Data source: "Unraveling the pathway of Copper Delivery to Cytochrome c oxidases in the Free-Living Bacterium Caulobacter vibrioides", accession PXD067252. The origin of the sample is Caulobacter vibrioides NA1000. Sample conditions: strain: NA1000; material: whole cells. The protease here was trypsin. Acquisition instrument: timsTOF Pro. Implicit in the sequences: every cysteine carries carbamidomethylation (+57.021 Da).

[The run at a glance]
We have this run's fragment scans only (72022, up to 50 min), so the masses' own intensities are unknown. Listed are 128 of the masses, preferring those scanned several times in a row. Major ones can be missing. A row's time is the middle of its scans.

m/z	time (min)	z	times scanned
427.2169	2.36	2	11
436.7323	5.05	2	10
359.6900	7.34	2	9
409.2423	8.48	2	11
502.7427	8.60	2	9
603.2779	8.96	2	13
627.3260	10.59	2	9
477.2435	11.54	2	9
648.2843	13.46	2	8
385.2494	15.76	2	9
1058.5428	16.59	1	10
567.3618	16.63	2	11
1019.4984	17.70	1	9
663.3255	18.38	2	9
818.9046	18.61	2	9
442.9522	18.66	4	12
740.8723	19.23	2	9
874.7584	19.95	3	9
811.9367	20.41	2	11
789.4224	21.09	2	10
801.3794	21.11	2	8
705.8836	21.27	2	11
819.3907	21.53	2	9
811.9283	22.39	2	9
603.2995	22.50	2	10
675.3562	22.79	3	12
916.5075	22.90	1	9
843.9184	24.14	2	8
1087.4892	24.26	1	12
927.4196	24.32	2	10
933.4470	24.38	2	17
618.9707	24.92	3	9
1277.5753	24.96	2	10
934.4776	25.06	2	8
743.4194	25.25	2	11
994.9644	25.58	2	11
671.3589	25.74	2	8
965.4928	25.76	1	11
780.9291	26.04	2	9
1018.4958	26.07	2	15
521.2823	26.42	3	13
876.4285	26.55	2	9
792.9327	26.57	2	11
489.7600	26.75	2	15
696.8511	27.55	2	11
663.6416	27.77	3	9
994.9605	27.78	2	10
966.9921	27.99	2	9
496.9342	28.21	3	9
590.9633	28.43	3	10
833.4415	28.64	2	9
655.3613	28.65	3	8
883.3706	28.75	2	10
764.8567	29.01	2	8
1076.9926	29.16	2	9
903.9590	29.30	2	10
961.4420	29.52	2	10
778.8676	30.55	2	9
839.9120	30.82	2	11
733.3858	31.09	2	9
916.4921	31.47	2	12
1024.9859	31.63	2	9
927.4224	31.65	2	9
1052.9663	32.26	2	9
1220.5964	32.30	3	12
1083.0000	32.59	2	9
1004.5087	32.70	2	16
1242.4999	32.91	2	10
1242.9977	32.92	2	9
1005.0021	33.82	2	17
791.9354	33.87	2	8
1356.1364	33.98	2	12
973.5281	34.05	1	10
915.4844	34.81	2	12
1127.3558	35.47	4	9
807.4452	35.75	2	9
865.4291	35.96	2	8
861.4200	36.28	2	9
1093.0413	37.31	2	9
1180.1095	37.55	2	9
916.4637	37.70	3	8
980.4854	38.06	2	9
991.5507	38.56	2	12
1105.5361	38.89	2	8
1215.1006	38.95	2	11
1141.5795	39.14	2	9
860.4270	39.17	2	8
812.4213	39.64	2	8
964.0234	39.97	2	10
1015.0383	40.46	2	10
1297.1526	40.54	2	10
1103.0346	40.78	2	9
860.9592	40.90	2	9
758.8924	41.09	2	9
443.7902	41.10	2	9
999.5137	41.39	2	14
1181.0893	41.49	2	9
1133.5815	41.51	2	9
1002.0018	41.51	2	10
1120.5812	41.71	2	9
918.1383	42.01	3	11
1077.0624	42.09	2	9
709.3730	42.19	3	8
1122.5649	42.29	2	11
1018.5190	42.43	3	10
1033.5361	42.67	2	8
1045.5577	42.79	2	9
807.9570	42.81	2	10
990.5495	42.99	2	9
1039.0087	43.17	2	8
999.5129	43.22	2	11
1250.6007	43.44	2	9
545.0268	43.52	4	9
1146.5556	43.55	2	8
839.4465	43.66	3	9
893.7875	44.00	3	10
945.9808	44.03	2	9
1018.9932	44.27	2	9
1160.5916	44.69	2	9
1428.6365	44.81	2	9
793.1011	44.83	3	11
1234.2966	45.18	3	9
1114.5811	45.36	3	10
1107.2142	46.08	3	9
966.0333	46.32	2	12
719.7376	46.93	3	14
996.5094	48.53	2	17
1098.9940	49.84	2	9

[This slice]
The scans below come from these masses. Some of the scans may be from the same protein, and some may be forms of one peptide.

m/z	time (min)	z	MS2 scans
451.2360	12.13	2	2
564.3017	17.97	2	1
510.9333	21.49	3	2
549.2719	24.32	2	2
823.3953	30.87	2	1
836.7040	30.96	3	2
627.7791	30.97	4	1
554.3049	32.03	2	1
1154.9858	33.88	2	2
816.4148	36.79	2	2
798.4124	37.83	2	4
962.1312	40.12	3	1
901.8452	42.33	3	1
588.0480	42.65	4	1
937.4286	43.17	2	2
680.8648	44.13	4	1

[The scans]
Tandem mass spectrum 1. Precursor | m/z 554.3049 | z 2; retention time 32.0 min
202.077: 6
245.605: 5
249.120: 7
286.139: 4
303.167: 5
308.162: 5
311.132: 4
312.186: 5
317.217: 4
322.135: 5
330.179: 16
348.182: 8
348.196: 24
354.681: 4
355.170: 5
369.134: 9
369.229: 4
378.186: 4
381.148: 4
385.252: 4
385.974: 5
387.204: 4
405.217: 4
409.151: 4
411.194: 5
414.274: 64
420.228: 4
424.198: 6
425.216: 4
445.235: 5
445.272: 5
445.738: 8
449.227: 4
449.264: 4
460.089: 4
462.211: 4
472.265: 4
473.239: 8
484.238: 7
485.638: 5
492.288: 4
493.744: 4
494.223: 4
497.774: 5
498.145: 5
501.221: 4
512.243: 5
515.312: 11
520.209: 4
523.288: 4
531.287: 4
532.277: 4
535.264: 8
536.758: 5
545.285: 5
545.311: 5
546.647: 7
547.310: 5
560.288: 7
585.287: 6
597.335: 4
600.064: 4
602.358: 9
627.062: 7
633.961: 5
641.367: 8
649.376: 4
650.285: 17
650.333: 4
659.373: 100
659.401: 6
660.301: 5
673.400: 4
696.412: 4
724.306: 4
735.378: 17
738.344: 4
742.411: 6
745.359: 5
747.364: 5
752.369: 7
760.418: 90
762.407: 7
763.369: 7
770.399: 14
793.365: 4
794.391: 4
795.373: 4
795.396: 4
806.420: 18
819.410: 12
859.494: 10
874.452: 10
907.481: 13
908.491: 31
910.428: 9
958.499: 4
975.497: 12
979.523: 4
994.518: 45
Hits:
1. LSFTGSTPIGK: 99%
Source protein: Succinic semialdehyde dehydrogenase (CCNA_03242, A0A0H3CEE2)
Annotated peaks: y7 = 659.373; y8 = 760.418; y4 = 414.274; y10 = 994.518; b3 = 348.196; b3-H2O = 330.179; y9 = 907.481; y5 = 515.312; y6 = 602.358; y9-NH3++ = 445.738; y7-H2O = 641.367; y8-H2O = 742.411; p-H2O++ = 545.311; y9-H2O++ = 445.235; internal-STP = 286.139; y3 = 317.217

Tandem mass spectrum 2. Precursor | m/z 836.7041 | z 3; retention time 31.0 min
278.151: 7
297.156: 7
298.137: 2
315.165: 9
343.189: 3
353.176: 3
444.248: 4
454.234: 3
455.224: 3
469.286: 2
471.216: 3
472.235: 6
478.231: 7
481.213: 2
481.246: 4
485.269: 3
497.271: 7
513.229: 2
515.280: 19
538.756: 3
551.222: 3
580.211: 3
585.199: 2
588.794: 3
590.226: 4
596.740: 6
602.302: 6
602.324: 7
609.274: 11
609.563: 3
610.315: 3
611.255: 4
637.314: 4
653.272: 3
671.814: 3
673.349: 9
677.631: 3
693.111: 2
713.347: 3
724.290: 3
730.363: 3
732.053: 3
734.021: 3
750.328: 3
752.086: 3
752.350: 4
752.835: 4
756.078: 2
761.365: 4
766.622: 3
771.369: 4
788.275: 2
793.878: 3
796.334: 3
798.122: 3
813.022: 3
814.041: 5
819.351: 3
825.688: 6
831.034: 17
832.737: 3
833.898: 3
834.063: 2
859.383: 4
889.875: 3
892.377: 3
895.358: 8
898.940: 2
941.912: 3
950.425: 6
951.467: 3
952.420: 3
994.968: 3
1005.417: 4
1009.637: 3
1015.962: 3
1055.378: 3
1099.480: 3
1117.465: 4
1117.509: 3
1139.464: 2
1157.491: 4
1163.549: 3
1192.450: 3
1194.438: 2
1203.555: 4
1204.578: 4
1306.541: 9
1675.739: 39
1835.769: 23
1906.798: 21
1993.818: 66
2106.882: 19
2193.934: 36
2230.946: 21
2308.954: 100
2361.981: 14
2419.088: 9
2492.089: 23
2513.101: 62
Hits:
1. AKDSLSAGCDVVLHCNGDMAEMK: 99%
Source protein: beta-N-acetylhexosaminidase (CCNA_02085, A0A0H3C9G9)
Annotated peaks: y21 = 2308.954; y18 = 1993.818; y20 = 2193.934; y16 = 1835.769; b21 = 2230.946; y17 = 1906.798; y19 = 2106.882; b5 = 515.280; p-NH3+++ = 831.034; b22 = 2361.981; y5 = 609.274; b7 = 673.349; y22-H2O = 2419.088; b3 = 315.165; y8 = 895.358; y4 = 478.231; b6 = 602.324; b5-H2O = 497.271; b3-H2O = 297.156; y2 = 278.151; y10++ = 596.740; b18++ = 950.425; y13++ = 752.350; b10 = 1005.417; b12 = 1203.555; y11++ = 653.272; y15++ = 889.875; b18-NH3++ = 941.912; y9 = 1055.378; b8-NH3 = 713.347; b8 = 730.363; y6 = 724.290; y22+++ = 813.022; y10 = 1192.450; b3-NH3 = 298.137

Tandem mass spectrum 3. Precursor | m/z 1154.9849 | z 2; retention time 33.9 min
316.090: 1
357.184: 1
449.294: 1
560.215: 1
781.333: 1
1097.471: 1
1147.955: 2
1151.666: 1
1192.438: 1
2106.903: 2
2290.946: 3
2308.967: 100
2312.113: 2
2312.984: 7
Hits:
1. DSLSAGCDVVLHCNGDMAEMK: 60%
2. something else: 40%
Source protein: beta-N-acetylhexosaminidase (CCNA_02085, A0A0H3C9G9), if the peptide is right
Annotated peaks: p = 2308.967; y19 = 2106.903; y20++ = 1097.471; y7 = 781.333; y10 = 1192.438

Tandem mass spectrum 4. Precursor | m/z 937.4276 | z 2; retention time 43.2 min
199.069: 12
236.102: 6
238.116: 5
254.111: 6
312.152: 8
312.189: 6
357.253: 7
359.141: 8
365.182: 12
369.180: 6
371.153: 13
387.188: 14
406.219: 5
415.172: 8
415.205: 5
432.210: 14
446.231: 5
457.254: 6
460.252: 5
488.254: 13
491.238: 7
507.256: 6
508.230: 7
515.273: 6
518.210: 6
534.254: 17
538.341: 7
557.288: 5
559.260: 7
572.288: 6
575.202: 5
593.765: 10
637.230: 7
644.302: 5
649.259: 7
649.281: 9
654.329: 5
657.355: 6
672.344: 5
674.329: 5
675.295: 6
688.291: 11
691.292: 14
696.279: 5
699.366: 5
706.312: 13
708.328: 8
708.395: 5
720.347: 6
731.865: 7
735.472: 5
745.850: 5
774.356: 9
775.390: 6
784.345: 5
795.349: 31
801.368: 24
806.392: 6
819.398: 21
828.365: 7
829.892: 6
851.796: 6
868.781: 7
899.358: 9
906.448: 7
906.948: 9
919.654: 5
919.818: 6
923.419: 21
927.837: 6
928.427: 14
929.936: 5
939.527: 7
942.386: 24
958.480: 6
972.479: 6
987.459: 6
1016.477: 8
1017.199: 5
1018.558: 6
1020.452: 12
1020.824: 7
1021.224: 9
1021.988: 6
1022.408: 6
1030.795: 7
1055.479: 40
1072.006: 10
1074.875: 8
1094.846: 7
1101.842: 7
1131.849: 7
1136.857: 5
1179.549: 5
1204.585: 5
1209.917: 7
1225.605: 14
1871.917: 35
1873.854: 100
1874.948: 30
Hits:
1. ESIGFDGLLM[+15.9949]SDDLSMK: 99%
Source protein: beta-N-acetylhexosaminidase (CCNA_02085, A0A0H3C9G9)
Annotated peaks: p = 1873.854; y9 = 1055.479; y7 = 795.349; y8 = 942.386; b8-H2O = 801.368; b8 = 819.398; b5 = 534.254; p-H2O++ = 928.427; b4 = 387.188; y6-NH3 = 691.292; b7 = 706.312; b2-H2O = 199.069; y3 = 365.182; b7-H2O = 688.291; b6 = 649.281; b3-H2O = 312.152; y6 = 708.328; b4-H2O = 369.180; y4-H2O = 460.252

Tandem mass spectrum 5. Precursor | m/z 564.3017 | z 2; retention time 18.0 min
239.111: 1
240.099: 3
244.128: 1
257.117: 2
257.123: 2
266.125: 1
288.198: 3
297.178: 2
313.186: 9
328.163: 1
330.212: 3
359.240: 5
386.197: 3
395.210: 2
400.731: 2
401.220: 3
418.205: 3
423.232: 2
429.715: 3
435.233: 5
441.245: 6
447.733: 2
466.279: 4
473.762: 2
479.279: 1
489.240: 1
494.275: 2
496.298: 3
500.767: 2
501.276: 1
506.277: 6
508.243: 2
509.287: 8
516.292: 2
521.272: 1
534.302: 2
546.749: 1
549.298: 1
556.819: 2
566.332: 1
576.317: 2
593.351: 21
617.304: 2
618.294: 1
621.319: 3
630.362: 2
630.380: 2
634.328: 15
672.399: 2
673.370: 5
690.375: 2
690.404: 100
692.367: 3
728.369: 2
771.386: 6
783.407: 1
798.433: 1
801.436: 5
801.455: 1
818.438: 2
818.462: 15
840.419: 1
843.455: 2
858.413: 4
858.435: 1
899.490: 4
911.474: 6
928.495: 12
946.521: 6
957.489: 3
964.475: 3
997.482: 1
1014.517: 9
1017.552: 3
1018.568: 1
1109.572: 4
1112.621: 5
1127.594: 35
Hits:
1. LGVSHQAPYR: 99%
Source protein: TetR-family transcriptional regulator (CCNA_02424, A0A0H3C918)
Annotated peaks: p = 1127.594; y5 = 634.328; y9 = 1014.517; y4 = 506.277; y6 = 771.386; y3 = 435.233; y7 = 858.413; a5 = 466.279; y8 = 957.489; y6++ = 386.197; y3-NH3 = 418.205; y7++ = 429.715; b5 = 494.275; y5-NH3 = 617.304; y7-H2O = 840.419; y4-NH3 = 489.240; y9-NH3 = 997.482

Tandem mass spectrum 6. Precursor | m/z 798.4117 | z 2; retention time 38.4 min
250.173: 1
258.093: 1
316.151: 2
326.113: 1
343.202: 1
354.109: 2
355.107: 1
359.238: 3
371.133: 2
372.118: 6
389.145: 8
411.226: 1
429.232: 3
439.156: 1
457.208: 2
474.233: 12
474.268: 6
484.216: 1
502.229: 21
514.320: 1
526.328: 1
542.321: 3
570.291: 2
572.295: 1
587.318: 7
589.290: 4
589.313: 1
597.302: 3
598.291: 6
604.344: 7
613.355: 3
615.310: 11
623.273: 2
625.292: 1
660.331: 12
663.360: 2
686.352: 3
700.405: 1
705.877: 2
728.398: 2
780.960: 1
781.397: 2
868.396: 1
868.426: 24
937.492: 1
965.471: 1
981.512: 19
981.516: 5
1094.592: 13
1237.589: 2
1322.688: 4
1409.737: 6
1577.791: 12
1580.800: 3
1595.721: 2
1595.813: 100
Hits:
1. WSDLILAHADDLAR: 99%
Source protein: Succinic semialdehyde dehydrogenase (CCNA_03242, A0A0H3CEE2)
Annotated peaks: p = 1595.813; y8 = 868.426; b4 = 502.229; y9 = 981.512; y10 = 1094.592; y6 = 660.331; a4 = 474.233; b5 = 615.310; b3 = 389.145; y11++ = 604.344; a5 = 587.318; y13 = 1409.737; y4 = 474.268; y5 = 589.290; y3 = 359.238; b5-H2O = 597.302; internal-SDLI = 429.232; b3-H2O = 371.133; b6 = 728.398; internal-SDL = 316.151; b11 = 1237.589; b4-H2O = 484.216; a6 = 700.405; internal-HADD = 439.156

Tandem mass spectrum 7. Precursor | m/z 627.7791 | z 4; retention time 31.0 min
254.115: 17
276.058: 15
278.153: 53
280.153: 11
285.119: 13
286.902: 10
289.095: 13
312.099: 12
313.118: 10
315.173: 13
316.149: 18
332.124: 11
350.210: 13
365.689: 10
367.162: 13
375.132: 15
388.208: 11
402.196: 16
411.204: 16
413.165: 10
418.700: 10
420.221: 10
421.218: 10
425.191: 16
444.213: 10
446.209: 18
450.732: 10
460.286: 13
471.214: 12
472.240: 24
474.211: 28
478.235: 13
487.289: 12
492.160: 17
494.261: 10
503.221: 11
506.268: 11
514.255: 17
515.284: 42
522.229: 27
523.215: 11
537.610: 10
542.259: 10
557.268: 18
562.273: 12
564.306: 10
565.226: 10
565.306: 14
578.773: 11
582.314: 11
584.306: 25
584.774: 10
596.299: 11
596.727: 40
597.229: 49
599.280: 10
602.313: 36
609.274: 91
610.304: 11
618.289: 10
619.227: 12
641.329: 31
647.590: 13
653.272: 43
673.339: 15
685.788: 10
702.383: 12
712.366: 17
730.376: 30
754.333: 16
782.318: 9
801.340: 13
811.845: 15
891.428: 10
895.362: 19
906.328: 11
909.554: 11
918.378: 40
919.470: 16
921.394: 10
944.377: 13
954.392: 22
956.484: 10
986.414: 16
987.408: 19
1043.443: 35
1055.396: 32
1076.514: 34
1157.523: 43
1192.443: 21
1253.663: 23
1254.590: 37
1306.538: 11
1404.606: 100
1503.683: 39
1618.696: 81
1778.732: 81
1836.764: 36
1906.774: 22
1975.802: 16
Same neutral mass as scan 2, at another charge and at about the same time. The peaks in common include that scan's y4, y5, y8, y9, y10, y10++, y11++ and y17.
Hits:
1. AKDSLSAGCDVVLHCNGDMAEMK: 99%
Source protein: beta-N-acetylhexosaminidase (CCNA_02085, A0A0H3C9G9)
Annotated peaks: y12 = 1404.606; y5 = 609.274; y15 = 1778.732; y14 = 1618.696; y2 = 278.153; y10++ M+1 = 597.229; y11++ = 653.272; b5 = 515.284; y16++ = 918.378; y10++ = 596.727; y13 = 1503.683; b6 = 602.313; y9 = 1055.396; b8 = 730.376; b6-H2O = 584.306; y17 = 1906.774; y10 = 1192.443; y8 = 895.362; b10-H2O = 987.408; internal-DSL = 316.149; b8-H2O = 712.366; b4 = 402.196; y18-H2O = 1975.802; internal-CDV = 375.132; b7 = 673.339; y4 = 478.235; y14-NH3++ = 801.340; internal-AGC = 289.095; a5 = 487.289; b10++ = 503.221; b8++ = 365.689

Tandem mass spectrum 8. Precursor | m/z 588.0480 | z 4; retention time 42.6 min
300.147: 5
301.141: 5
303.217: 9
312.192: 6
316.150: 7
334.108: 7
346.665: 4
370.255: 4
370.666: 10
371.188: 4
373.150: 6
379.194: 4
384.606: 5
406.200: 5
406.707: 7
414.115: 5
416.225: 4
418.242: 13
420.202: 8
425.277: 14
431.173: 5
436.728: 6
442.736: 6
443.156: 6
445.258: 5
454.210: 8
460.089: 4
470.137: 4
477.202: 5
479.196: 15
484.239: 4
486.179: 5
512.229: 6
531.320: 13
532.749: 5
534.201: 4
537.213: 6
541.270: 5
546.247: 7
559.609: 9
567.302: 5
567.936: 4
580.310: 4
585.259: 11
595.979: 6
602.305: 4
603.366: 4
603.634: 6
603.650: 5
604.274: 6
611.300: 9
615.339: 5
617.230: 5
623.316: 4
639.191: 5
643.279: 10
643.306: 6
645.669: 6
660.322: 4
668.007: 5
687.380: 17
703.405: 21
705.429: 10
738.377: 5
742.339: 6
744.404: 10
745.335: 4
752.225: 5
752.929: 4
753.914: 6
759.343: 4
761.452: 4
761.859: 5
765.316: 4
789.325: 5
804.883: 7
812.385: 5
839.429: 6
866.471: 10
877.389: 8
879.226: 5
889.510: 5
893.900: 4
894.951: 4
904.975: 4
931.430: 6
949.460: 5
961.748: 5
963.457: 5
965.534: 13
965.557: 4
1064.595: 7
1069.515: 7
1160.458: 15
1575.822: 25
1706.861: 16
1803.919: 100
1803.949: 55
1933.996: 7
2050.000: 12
Hits:
1. VLSDMPMAMTAHVVYTAIDRK: 99%
Source protein: beta-N-acetylhexosaminidase (CCNA_02085, A0A0H3C9G9)
Annotated peaks: y16 = 1803.919; y14 = 1575.822; y6 = 703.405; y12++ = 687.380; y15 = 1706.861; y4 = 531.320; y8 = 965.534; y3 = 418.242; y18 = 2050.000; b12++ = 643.279; y7 = 866.471; y2 = 303.217; y9 = 1064.595; b5 = 546.247; internal-LSD = 316.150; y17+++ = 645.669; b6 = 643.306; internal-MPMA = 431.173

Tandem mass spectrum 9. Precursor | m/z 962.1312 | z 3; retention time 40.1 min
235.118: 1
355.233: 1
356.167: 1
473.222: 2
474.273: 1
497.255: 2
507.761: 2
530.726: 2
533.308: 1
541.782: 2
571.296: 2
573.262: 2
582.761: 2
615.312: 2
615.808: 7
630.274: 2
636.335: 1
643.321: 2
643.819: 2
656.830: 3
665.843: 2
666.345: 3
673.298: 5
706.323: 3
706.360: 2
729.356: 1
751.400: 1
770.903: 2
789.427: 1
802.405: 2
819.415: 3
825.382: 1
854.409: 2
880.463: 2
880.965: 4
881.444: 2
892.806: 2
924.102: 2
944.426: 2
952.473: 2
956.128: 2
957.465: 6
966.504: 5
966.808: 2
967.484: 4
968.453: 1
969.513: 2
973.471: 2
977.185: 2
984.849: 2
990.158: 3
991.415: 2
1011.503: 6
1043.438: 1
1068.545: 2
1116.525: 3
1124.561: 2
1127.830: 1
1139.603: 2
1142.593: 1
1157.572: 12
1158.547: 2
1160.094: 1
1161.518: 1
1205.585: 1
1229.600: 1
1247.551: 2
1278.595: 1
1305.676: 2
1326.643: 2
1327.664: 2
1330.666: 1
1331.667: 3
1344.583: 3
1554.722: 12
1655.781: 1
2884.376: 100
Hits:
1. HPLQYQLMFATPLPSTDTHPEMMAK: 90%
Source protein: TetR-family transcriptional regulator (CCNA_02424, A0A0H3C918)
Annotated peaks: p = 2884.376; y14 = 1554.722; b8 = 1011.503; b11-H2O++ = 656.830; y12 = 1344.583; y6 = 706.323; b14++ = 819.415; p-H2O+++ = 956.128; b7 = 880.463; b13++ = 770.903; b8-H2O++ = 497.255; b10++ = 615.312; b11++ = 665.843; y8 = 944.426; y11 = 1247.551; b2 = 235.118; y7-H2O = 825.382; y13++ = 729.356; b10 = 1229.600; b11 = 1330.666; y15 = 1655.781

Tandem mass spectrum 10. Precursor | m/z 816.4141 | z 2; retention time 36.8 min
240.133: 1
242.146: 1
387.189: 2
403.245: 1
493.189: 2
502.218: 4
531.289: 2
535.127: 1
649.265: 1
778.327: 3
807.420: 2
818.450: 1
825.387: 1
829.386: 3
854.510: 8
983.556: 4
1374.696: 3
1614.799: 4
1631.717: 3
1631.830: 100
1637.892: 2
Hits:
1. KEEDFEPLIEINR: 99%
Source protein: Protein FlaF (flaF, P21295)
Annotated peaks: p = 1631.830; y7 = 854.510; b4 = 502.218; y8 = 983.556; y11 = 1374.696; b6 = 778.327; p-H2O++ = 807.420; y4 = 531.289; b3 = 387.189; b2-H2O = 240.133

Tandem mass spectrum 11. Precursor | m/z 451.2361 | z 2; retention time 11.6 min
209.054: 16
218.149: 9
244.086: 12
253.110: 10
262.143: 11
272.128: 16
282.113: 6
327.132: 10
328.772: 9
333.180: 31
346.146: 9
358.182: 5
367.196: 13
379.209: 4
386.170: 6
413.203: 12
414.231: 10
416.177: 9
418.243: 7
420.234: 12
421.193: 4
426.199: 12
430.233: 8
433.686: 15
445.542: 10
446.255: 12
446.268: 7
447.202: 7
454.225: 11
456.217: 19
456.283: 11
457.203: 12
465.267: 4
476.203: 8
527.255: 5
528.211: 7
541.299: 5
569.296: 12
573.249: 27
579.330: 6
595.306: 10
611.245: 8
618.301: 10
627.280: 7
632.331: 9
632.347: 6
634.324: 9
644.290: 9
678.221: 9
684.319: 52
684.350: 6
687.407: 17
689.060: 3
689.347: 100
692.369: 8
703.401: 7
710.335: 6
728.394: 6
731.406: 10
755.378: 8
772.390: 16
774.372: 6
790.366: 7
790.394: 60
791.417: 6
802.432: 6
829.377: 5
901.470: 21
Hits: none found

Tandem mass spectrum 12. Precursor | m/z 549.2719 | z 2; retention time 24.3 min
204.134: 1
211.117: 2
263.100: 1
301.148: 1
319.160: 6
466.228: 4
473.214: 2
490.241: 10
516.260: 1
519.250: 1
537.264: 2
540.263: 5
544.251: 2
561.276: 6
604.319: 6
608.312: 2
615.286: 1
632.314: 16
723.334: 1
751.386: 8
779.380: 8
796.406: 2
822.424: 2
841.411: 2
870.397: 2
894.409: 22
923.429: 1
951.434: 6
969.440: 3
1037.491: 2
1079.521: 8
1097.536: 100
Hits:
1. ARFDAAFDGK: 99%
Source protein: beta-N-acetylhexosaminidase (CCNA_02085, A0A0H3C9G9)
Annotated peaks: p = 1097.536; b8 = 894.409; b6 = 632.314; b4 = 490.241; a7 = 751.386; b7 = 779.380; b5 = 561.276; y3 = 319.160; a6 = 604.319; b9 = 951.434; p-H2O++ = 540.263; y4 = 466.228; y8 = 870.397; b4-NH3 = 473.214; y5 = 537.264; b2-NH3 = 211.117; b5-NH3 = 544.251; a9 = 923.429; y2 = 204.134; y5-H2O = 519.250; internal-FD = 263.100; y7 = 723.334; y3-H2O = 301.148; b6-NH3 = 615.286

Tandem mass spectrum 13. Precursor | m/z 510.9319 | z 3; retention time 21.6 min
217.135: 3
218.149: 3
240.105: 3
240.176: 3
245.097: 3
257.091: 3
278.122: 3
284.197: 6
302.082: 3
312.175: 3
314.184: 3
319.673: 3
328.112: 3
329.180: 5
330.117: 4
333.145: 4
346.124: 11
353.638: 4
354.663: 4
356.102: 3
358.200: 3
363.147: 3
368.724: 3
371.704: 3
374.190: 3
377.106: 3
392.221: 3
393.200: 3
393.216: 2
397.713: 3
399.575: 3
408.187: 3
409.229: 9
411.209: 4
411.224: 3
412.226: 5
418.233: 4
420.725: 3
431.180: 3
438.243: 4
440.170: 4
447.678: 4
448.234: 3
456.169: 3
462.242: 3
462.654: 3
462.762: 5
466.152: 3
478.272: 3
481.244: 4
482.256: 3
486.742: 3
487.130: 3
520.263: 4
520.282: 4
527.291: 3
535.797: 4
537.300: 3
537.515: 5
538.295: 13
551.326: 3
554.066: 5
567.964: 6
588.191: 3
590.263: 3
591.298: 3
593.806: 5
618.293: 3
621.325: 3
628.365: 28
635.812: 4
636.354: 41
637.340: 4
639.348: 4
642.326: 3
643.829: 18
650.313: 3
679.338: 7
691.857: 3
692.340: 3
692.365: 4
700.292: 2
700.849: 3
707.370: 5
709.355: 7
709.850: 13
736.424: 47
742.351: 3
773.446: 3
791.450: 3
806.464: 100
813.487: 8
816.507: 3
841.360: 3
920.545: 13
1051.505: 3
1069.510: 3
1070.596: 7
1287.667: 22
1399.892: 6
Hits:
1. LMTDEQGKPLAEAK: 99%
Source protein: Succinic semialdehyde dehydrogenase (CCNA_03242, A0A0H3CEE2)
Annotated peaks: y6 = 628.365; y12++ = 643.829; y8 = 813.487; y10 = 1070.596; y13++ = 709.355; y3-H2O = 329.180; y9-NH3++ = 462.762; y4 = 418.233; y10++ = 535.797; y10-NH3++ = 527.291; a2 = 217.135; y13-NH3++ = 700.849; y2 = 218.149; b6-H2O = 700.292

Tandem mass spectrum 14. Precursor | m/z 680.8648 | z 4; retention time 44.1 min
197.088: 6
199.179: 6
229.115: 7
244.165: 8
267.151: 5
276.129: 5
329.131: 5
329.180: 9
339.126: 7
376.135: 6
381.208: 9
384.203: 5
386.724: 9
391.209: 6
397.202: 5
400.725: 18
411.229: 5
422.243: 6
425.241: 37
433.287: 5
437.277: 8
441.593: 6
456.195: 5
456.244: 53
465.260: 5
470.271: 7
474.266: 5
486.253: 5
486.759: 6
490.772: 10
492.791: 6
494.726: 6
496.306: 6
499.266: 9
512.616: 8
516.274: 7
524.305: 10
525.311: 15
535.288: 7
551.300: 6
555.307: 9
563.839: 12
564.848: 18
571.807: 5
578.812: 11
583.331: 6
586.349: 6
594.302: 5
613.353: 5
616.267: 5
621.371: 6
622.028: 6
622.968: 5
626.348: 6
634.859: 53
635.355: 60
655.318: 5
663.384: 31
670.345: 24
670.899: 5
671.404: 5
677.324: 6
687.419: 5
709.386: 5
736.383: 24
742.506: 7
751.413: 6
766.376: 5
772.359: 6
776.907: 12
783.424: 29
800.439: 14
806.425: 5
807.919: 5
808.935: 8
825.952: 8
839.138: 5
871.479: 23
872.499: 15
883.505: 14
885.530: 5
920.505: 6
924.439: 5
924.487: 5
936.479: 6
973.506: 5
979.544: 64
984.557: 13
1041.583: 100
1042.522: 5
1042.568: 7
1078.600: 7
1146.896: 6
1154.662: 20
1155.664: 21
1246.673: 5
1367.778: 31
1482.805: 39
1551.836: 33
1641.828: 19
Hits:
1. LIAHDLHALGINVDCVPVLDVPDPK: 99%
Source protein: beta-N-acetylhexosaminidase (CCNA_02085, A0A0H3C9G9)
Annotated peaks: b10 = 1041.583; y9 = 979.544; b12++ M+1 = 635.355; b12++ = 634.859; y4 = 456.244; b14 = 1482.805; internal-PVLD = 425.241; b6 = 663.384; b13 = 1367.778; y7 = 783.424; y6 = 670.345; b8 = 871.479; b11 M+1 = 1155.664; b11 = 1154.662; b7++ = 400.725; b7 = 800.439; b9 = 984.557; internal-PVLDV = 524.305; y5 = 555.307; y2 = 244.165; a2 = 199.179; b12-NH3++ = 626.348

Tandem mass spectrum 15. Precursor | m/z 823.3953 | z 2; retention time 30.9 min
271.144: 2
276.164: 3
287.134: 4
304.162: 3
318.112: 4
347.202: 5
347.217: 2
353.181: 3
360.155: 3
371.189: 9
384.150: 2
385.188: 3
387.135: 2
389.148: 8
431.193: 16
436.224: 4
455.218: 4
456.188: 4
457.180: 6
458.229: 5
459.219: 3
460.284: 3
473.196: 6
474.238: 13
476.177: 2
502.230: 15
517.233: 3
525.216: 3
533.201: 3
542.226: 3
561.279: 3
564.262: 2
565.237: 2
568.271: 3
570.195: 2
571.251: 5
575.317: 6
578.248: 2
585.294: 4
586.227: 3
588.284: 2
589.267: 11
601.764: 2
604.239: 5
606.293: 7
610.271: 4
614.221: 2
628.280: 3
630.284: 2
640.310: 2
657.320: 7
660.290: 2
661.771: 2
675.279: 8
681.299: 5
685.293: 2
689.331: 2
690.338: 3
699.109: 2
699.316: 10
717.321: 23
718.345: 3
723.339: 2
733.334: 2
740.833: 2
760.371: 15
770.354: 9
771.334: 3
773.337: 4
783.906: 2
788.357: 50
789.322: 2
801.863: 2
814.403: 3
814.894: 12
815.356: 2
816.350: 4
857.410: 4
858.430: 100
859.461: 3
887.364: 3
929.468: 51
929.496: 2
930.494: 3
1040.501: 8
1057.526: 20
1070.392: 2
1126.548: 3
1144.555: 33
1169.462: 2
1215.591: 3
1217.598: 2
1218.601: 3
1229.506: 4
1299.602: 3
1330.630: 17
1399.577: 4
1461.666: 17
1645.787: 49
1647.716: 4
Hits:
1. ALMDASQAPADDIATR: 99%
Source protein: Protein FlaF (flaF, P21295)
Annotated peaks: y8 = 858.430; y9 = 929.468; b8 = 788.357; p = 1645.787; y11 = 1144.555; b7 = 717.321; y10 = 1057.526; y13 = 1330.630; y14 = 1461.666; b4 = 431.193; b5 = 502.230; a5 = 474.238; p-NH3++ = 814.894; b6 = 589.267; b7-H2O = 699.316; b8-H2O = 770.354; y10-NH3 = 1040.501; y5 = 575.317; b6-H2O = 571.251; y3 = 347.202; internal-MDA = 318.112; internal-ASQ = 287.134; y6 = 690.338; b8-NH3 = 771.334; y11-H2O = 1126.548; y12 = 1215.591; y2 = 276.164; internal-LMD = 360.155; b13 = 1299.602; y4 = 460.284; b12-NH3 = 1169.462; a7 = 689.331; y11-NH3++ = 564.262

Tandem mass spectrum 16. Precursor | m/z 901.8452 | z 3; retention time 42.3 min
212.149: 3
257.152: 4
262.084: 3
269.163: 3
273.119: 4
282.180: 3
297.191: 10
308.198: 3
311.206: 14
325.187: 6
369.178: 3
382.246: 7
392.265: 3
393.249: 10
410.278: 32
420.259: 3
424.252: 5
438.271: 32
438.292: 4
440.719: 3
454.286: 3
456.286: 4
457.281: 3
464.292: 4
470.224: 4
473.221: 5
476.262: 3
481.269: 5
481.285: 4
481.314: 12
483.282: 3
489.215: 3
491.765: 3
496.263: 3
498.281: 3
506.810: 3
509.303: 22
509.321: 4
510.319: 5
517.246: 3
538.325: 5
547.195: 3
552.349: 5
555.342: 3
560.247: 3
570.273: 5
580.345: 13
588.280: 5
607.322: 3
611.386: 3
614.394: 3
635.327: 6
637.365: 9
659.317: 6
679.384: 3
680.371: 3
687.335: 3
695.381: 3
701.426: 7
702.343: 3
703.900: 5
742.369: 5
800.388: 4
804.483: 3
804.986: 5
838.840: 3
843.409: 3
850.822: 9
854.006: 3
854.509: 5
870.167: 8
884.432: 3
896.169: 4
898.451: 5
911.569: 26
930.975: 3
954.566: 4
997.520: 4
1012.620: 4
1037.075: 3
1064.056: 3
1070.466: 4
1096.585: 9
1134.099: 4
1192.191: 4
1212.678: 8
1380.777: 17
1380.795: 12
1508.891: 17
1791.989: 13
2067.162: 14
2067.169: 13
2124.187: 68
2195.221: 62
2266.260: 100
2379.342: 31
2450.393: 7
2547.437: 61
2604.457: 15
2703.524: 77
Hits:
1. VGPALAAGCTVVVKPAAETPLSALAIAR: 99%
Source protein: Succinic semialdehyde dehydrogenase (CCNA_03242, A0A0H3CEE2)
Annotated peaks: y23 = 2266.260; p = 2703.524; y21 = 2124.187; y22 = 2195.221; y26 = 2547.437; a5 = 410.278; b5 = 438.271; y24 = 2379.342; y9 = 911.569; b6 = 509.303; y14 = 1380.777; y15 = 1508.891; y27 = 2604.457; y20 = 2067.162; b7 = 580.345; a6 = 481.314; a4 = 297.191; b12 = 1096.585; b8 = 637.365; y12 = 1212.678; y25 = 2450.393; y7 = 701.426; b4 = 325.187; internal-PALAA = 424.252; y16++ M+1 = 804.986; b10 = 898.451; a7 = 552.349; y17++ M+1 = 854.509; b11 = 997.520; internal-PAAET = 470.224; y9++ = 456.286; p-NH3+++ = 896.169; y10 = 1012.620; internal-PAAE = 369.178; y6 = 614.394; b5-H2O = 420.259; internal-CT = 262.084; b22-NH3++ = 1037.075; internal-PAL = 282.180; y10++ = 506.810; y16++ = 804.483; y17++ = 854.006

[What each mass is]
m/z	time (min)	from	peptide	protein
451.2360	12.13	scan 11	unknown	-
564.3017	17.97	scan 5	LGVSHQAPYR	TetR-family transcriptional regulator (A0A0H3C918)
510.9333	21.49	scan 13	LMTDEQGKPLAEAK	Succinic semialdehyde dehydrogenase (A0A0H3CEE2)
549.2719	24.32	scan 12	ARFDAAFDGK	beta-N-acetylhexosaminidase (A0A0H3C9G9)
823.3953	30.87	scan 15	ALMDASQAPADDIATR	flaF
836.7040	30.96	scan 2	AKDSLSAGCDVVLHCNGDMAEMK	beta-N-acetylhexosaminidase (A0A0H3C9G9)
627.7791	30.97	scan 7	AKDSLSAGCDVVLHCNGDMAEMK	beta-N-acetylhexosaminidase (A0A0H3C9G9)
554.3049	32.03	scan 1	LSFTGSTPIGK	Succinic semialdehyde dehydrogenase (A0A0H3CEE2)
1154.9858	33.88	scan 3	DSLSAGCDVVLHCNGDMAEMK (uncertain)	beta-N-acetylhexosaminidase (A0A0H3C9G9), if the peptide is right
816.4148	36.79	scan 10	KEEDFEPLIEINR	flaF
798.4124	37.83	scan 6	WSDLILAHADDLAR	Succinic semialdehyde dehydrogenase (A0A0H3CEE2)
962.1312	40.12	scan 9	HPLQYQLMFATPLPSTDTHPEMMAK	TetR-family transcriptional regulator (A0A0H3C918)
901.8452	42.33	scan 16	VGPALAAGCTVVVKPAAETPLSALAIAR	Succinic semialdehyde dehydrogenase (A0A0H3CEE2)
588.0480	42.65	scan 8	VLSDMPMAMTAHVVYTAIDRK	beta-N-acetylhexosaminidase (A0A0H3C9G9)
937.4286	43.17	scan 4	ESIGFDGLLM[+15.9949]SDDLSMK	beta-N-acetylhexosaminidase (A0A0H3C9G9)
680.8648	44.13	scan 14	LIAHDLHALGINVDCVPVLDVPDPK	beta-N-acetylhexosaminidase (A0A0H3C9G9)

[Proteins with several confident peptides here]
- Scans 1, 6, 13 and 16: 4 peptides of Succinic semialdehyde dehydrogenase (CCNA_03242, A0A0H3CEE2). These scans cover residues 78-105, 166-193 and 229-239 of its 485 residues.
- Scans 2, 4, 7, 8, 12 and 14: 5 peptides of beta-N-acetylhexosaminidase (CCNA_02085, A0A0H3C9G9). These scans cover residues 114-138, 212-232, 248-264, 274-296 and 334-343 of its 345 residues. Scan 3 may belong here too.
- Scans 5 and 9: 2 peptides of TetR-family transcriptional regulator (CCNA_02424, A0A0H3C918). These scans cover residues 37-46 and 97-121 of its 199 residues.
- Scans 10 and 15: 2 peptides of Protein FlaF (flaF, P21295). These scans cover residues 12-27 and 77-89 of its 102 residues.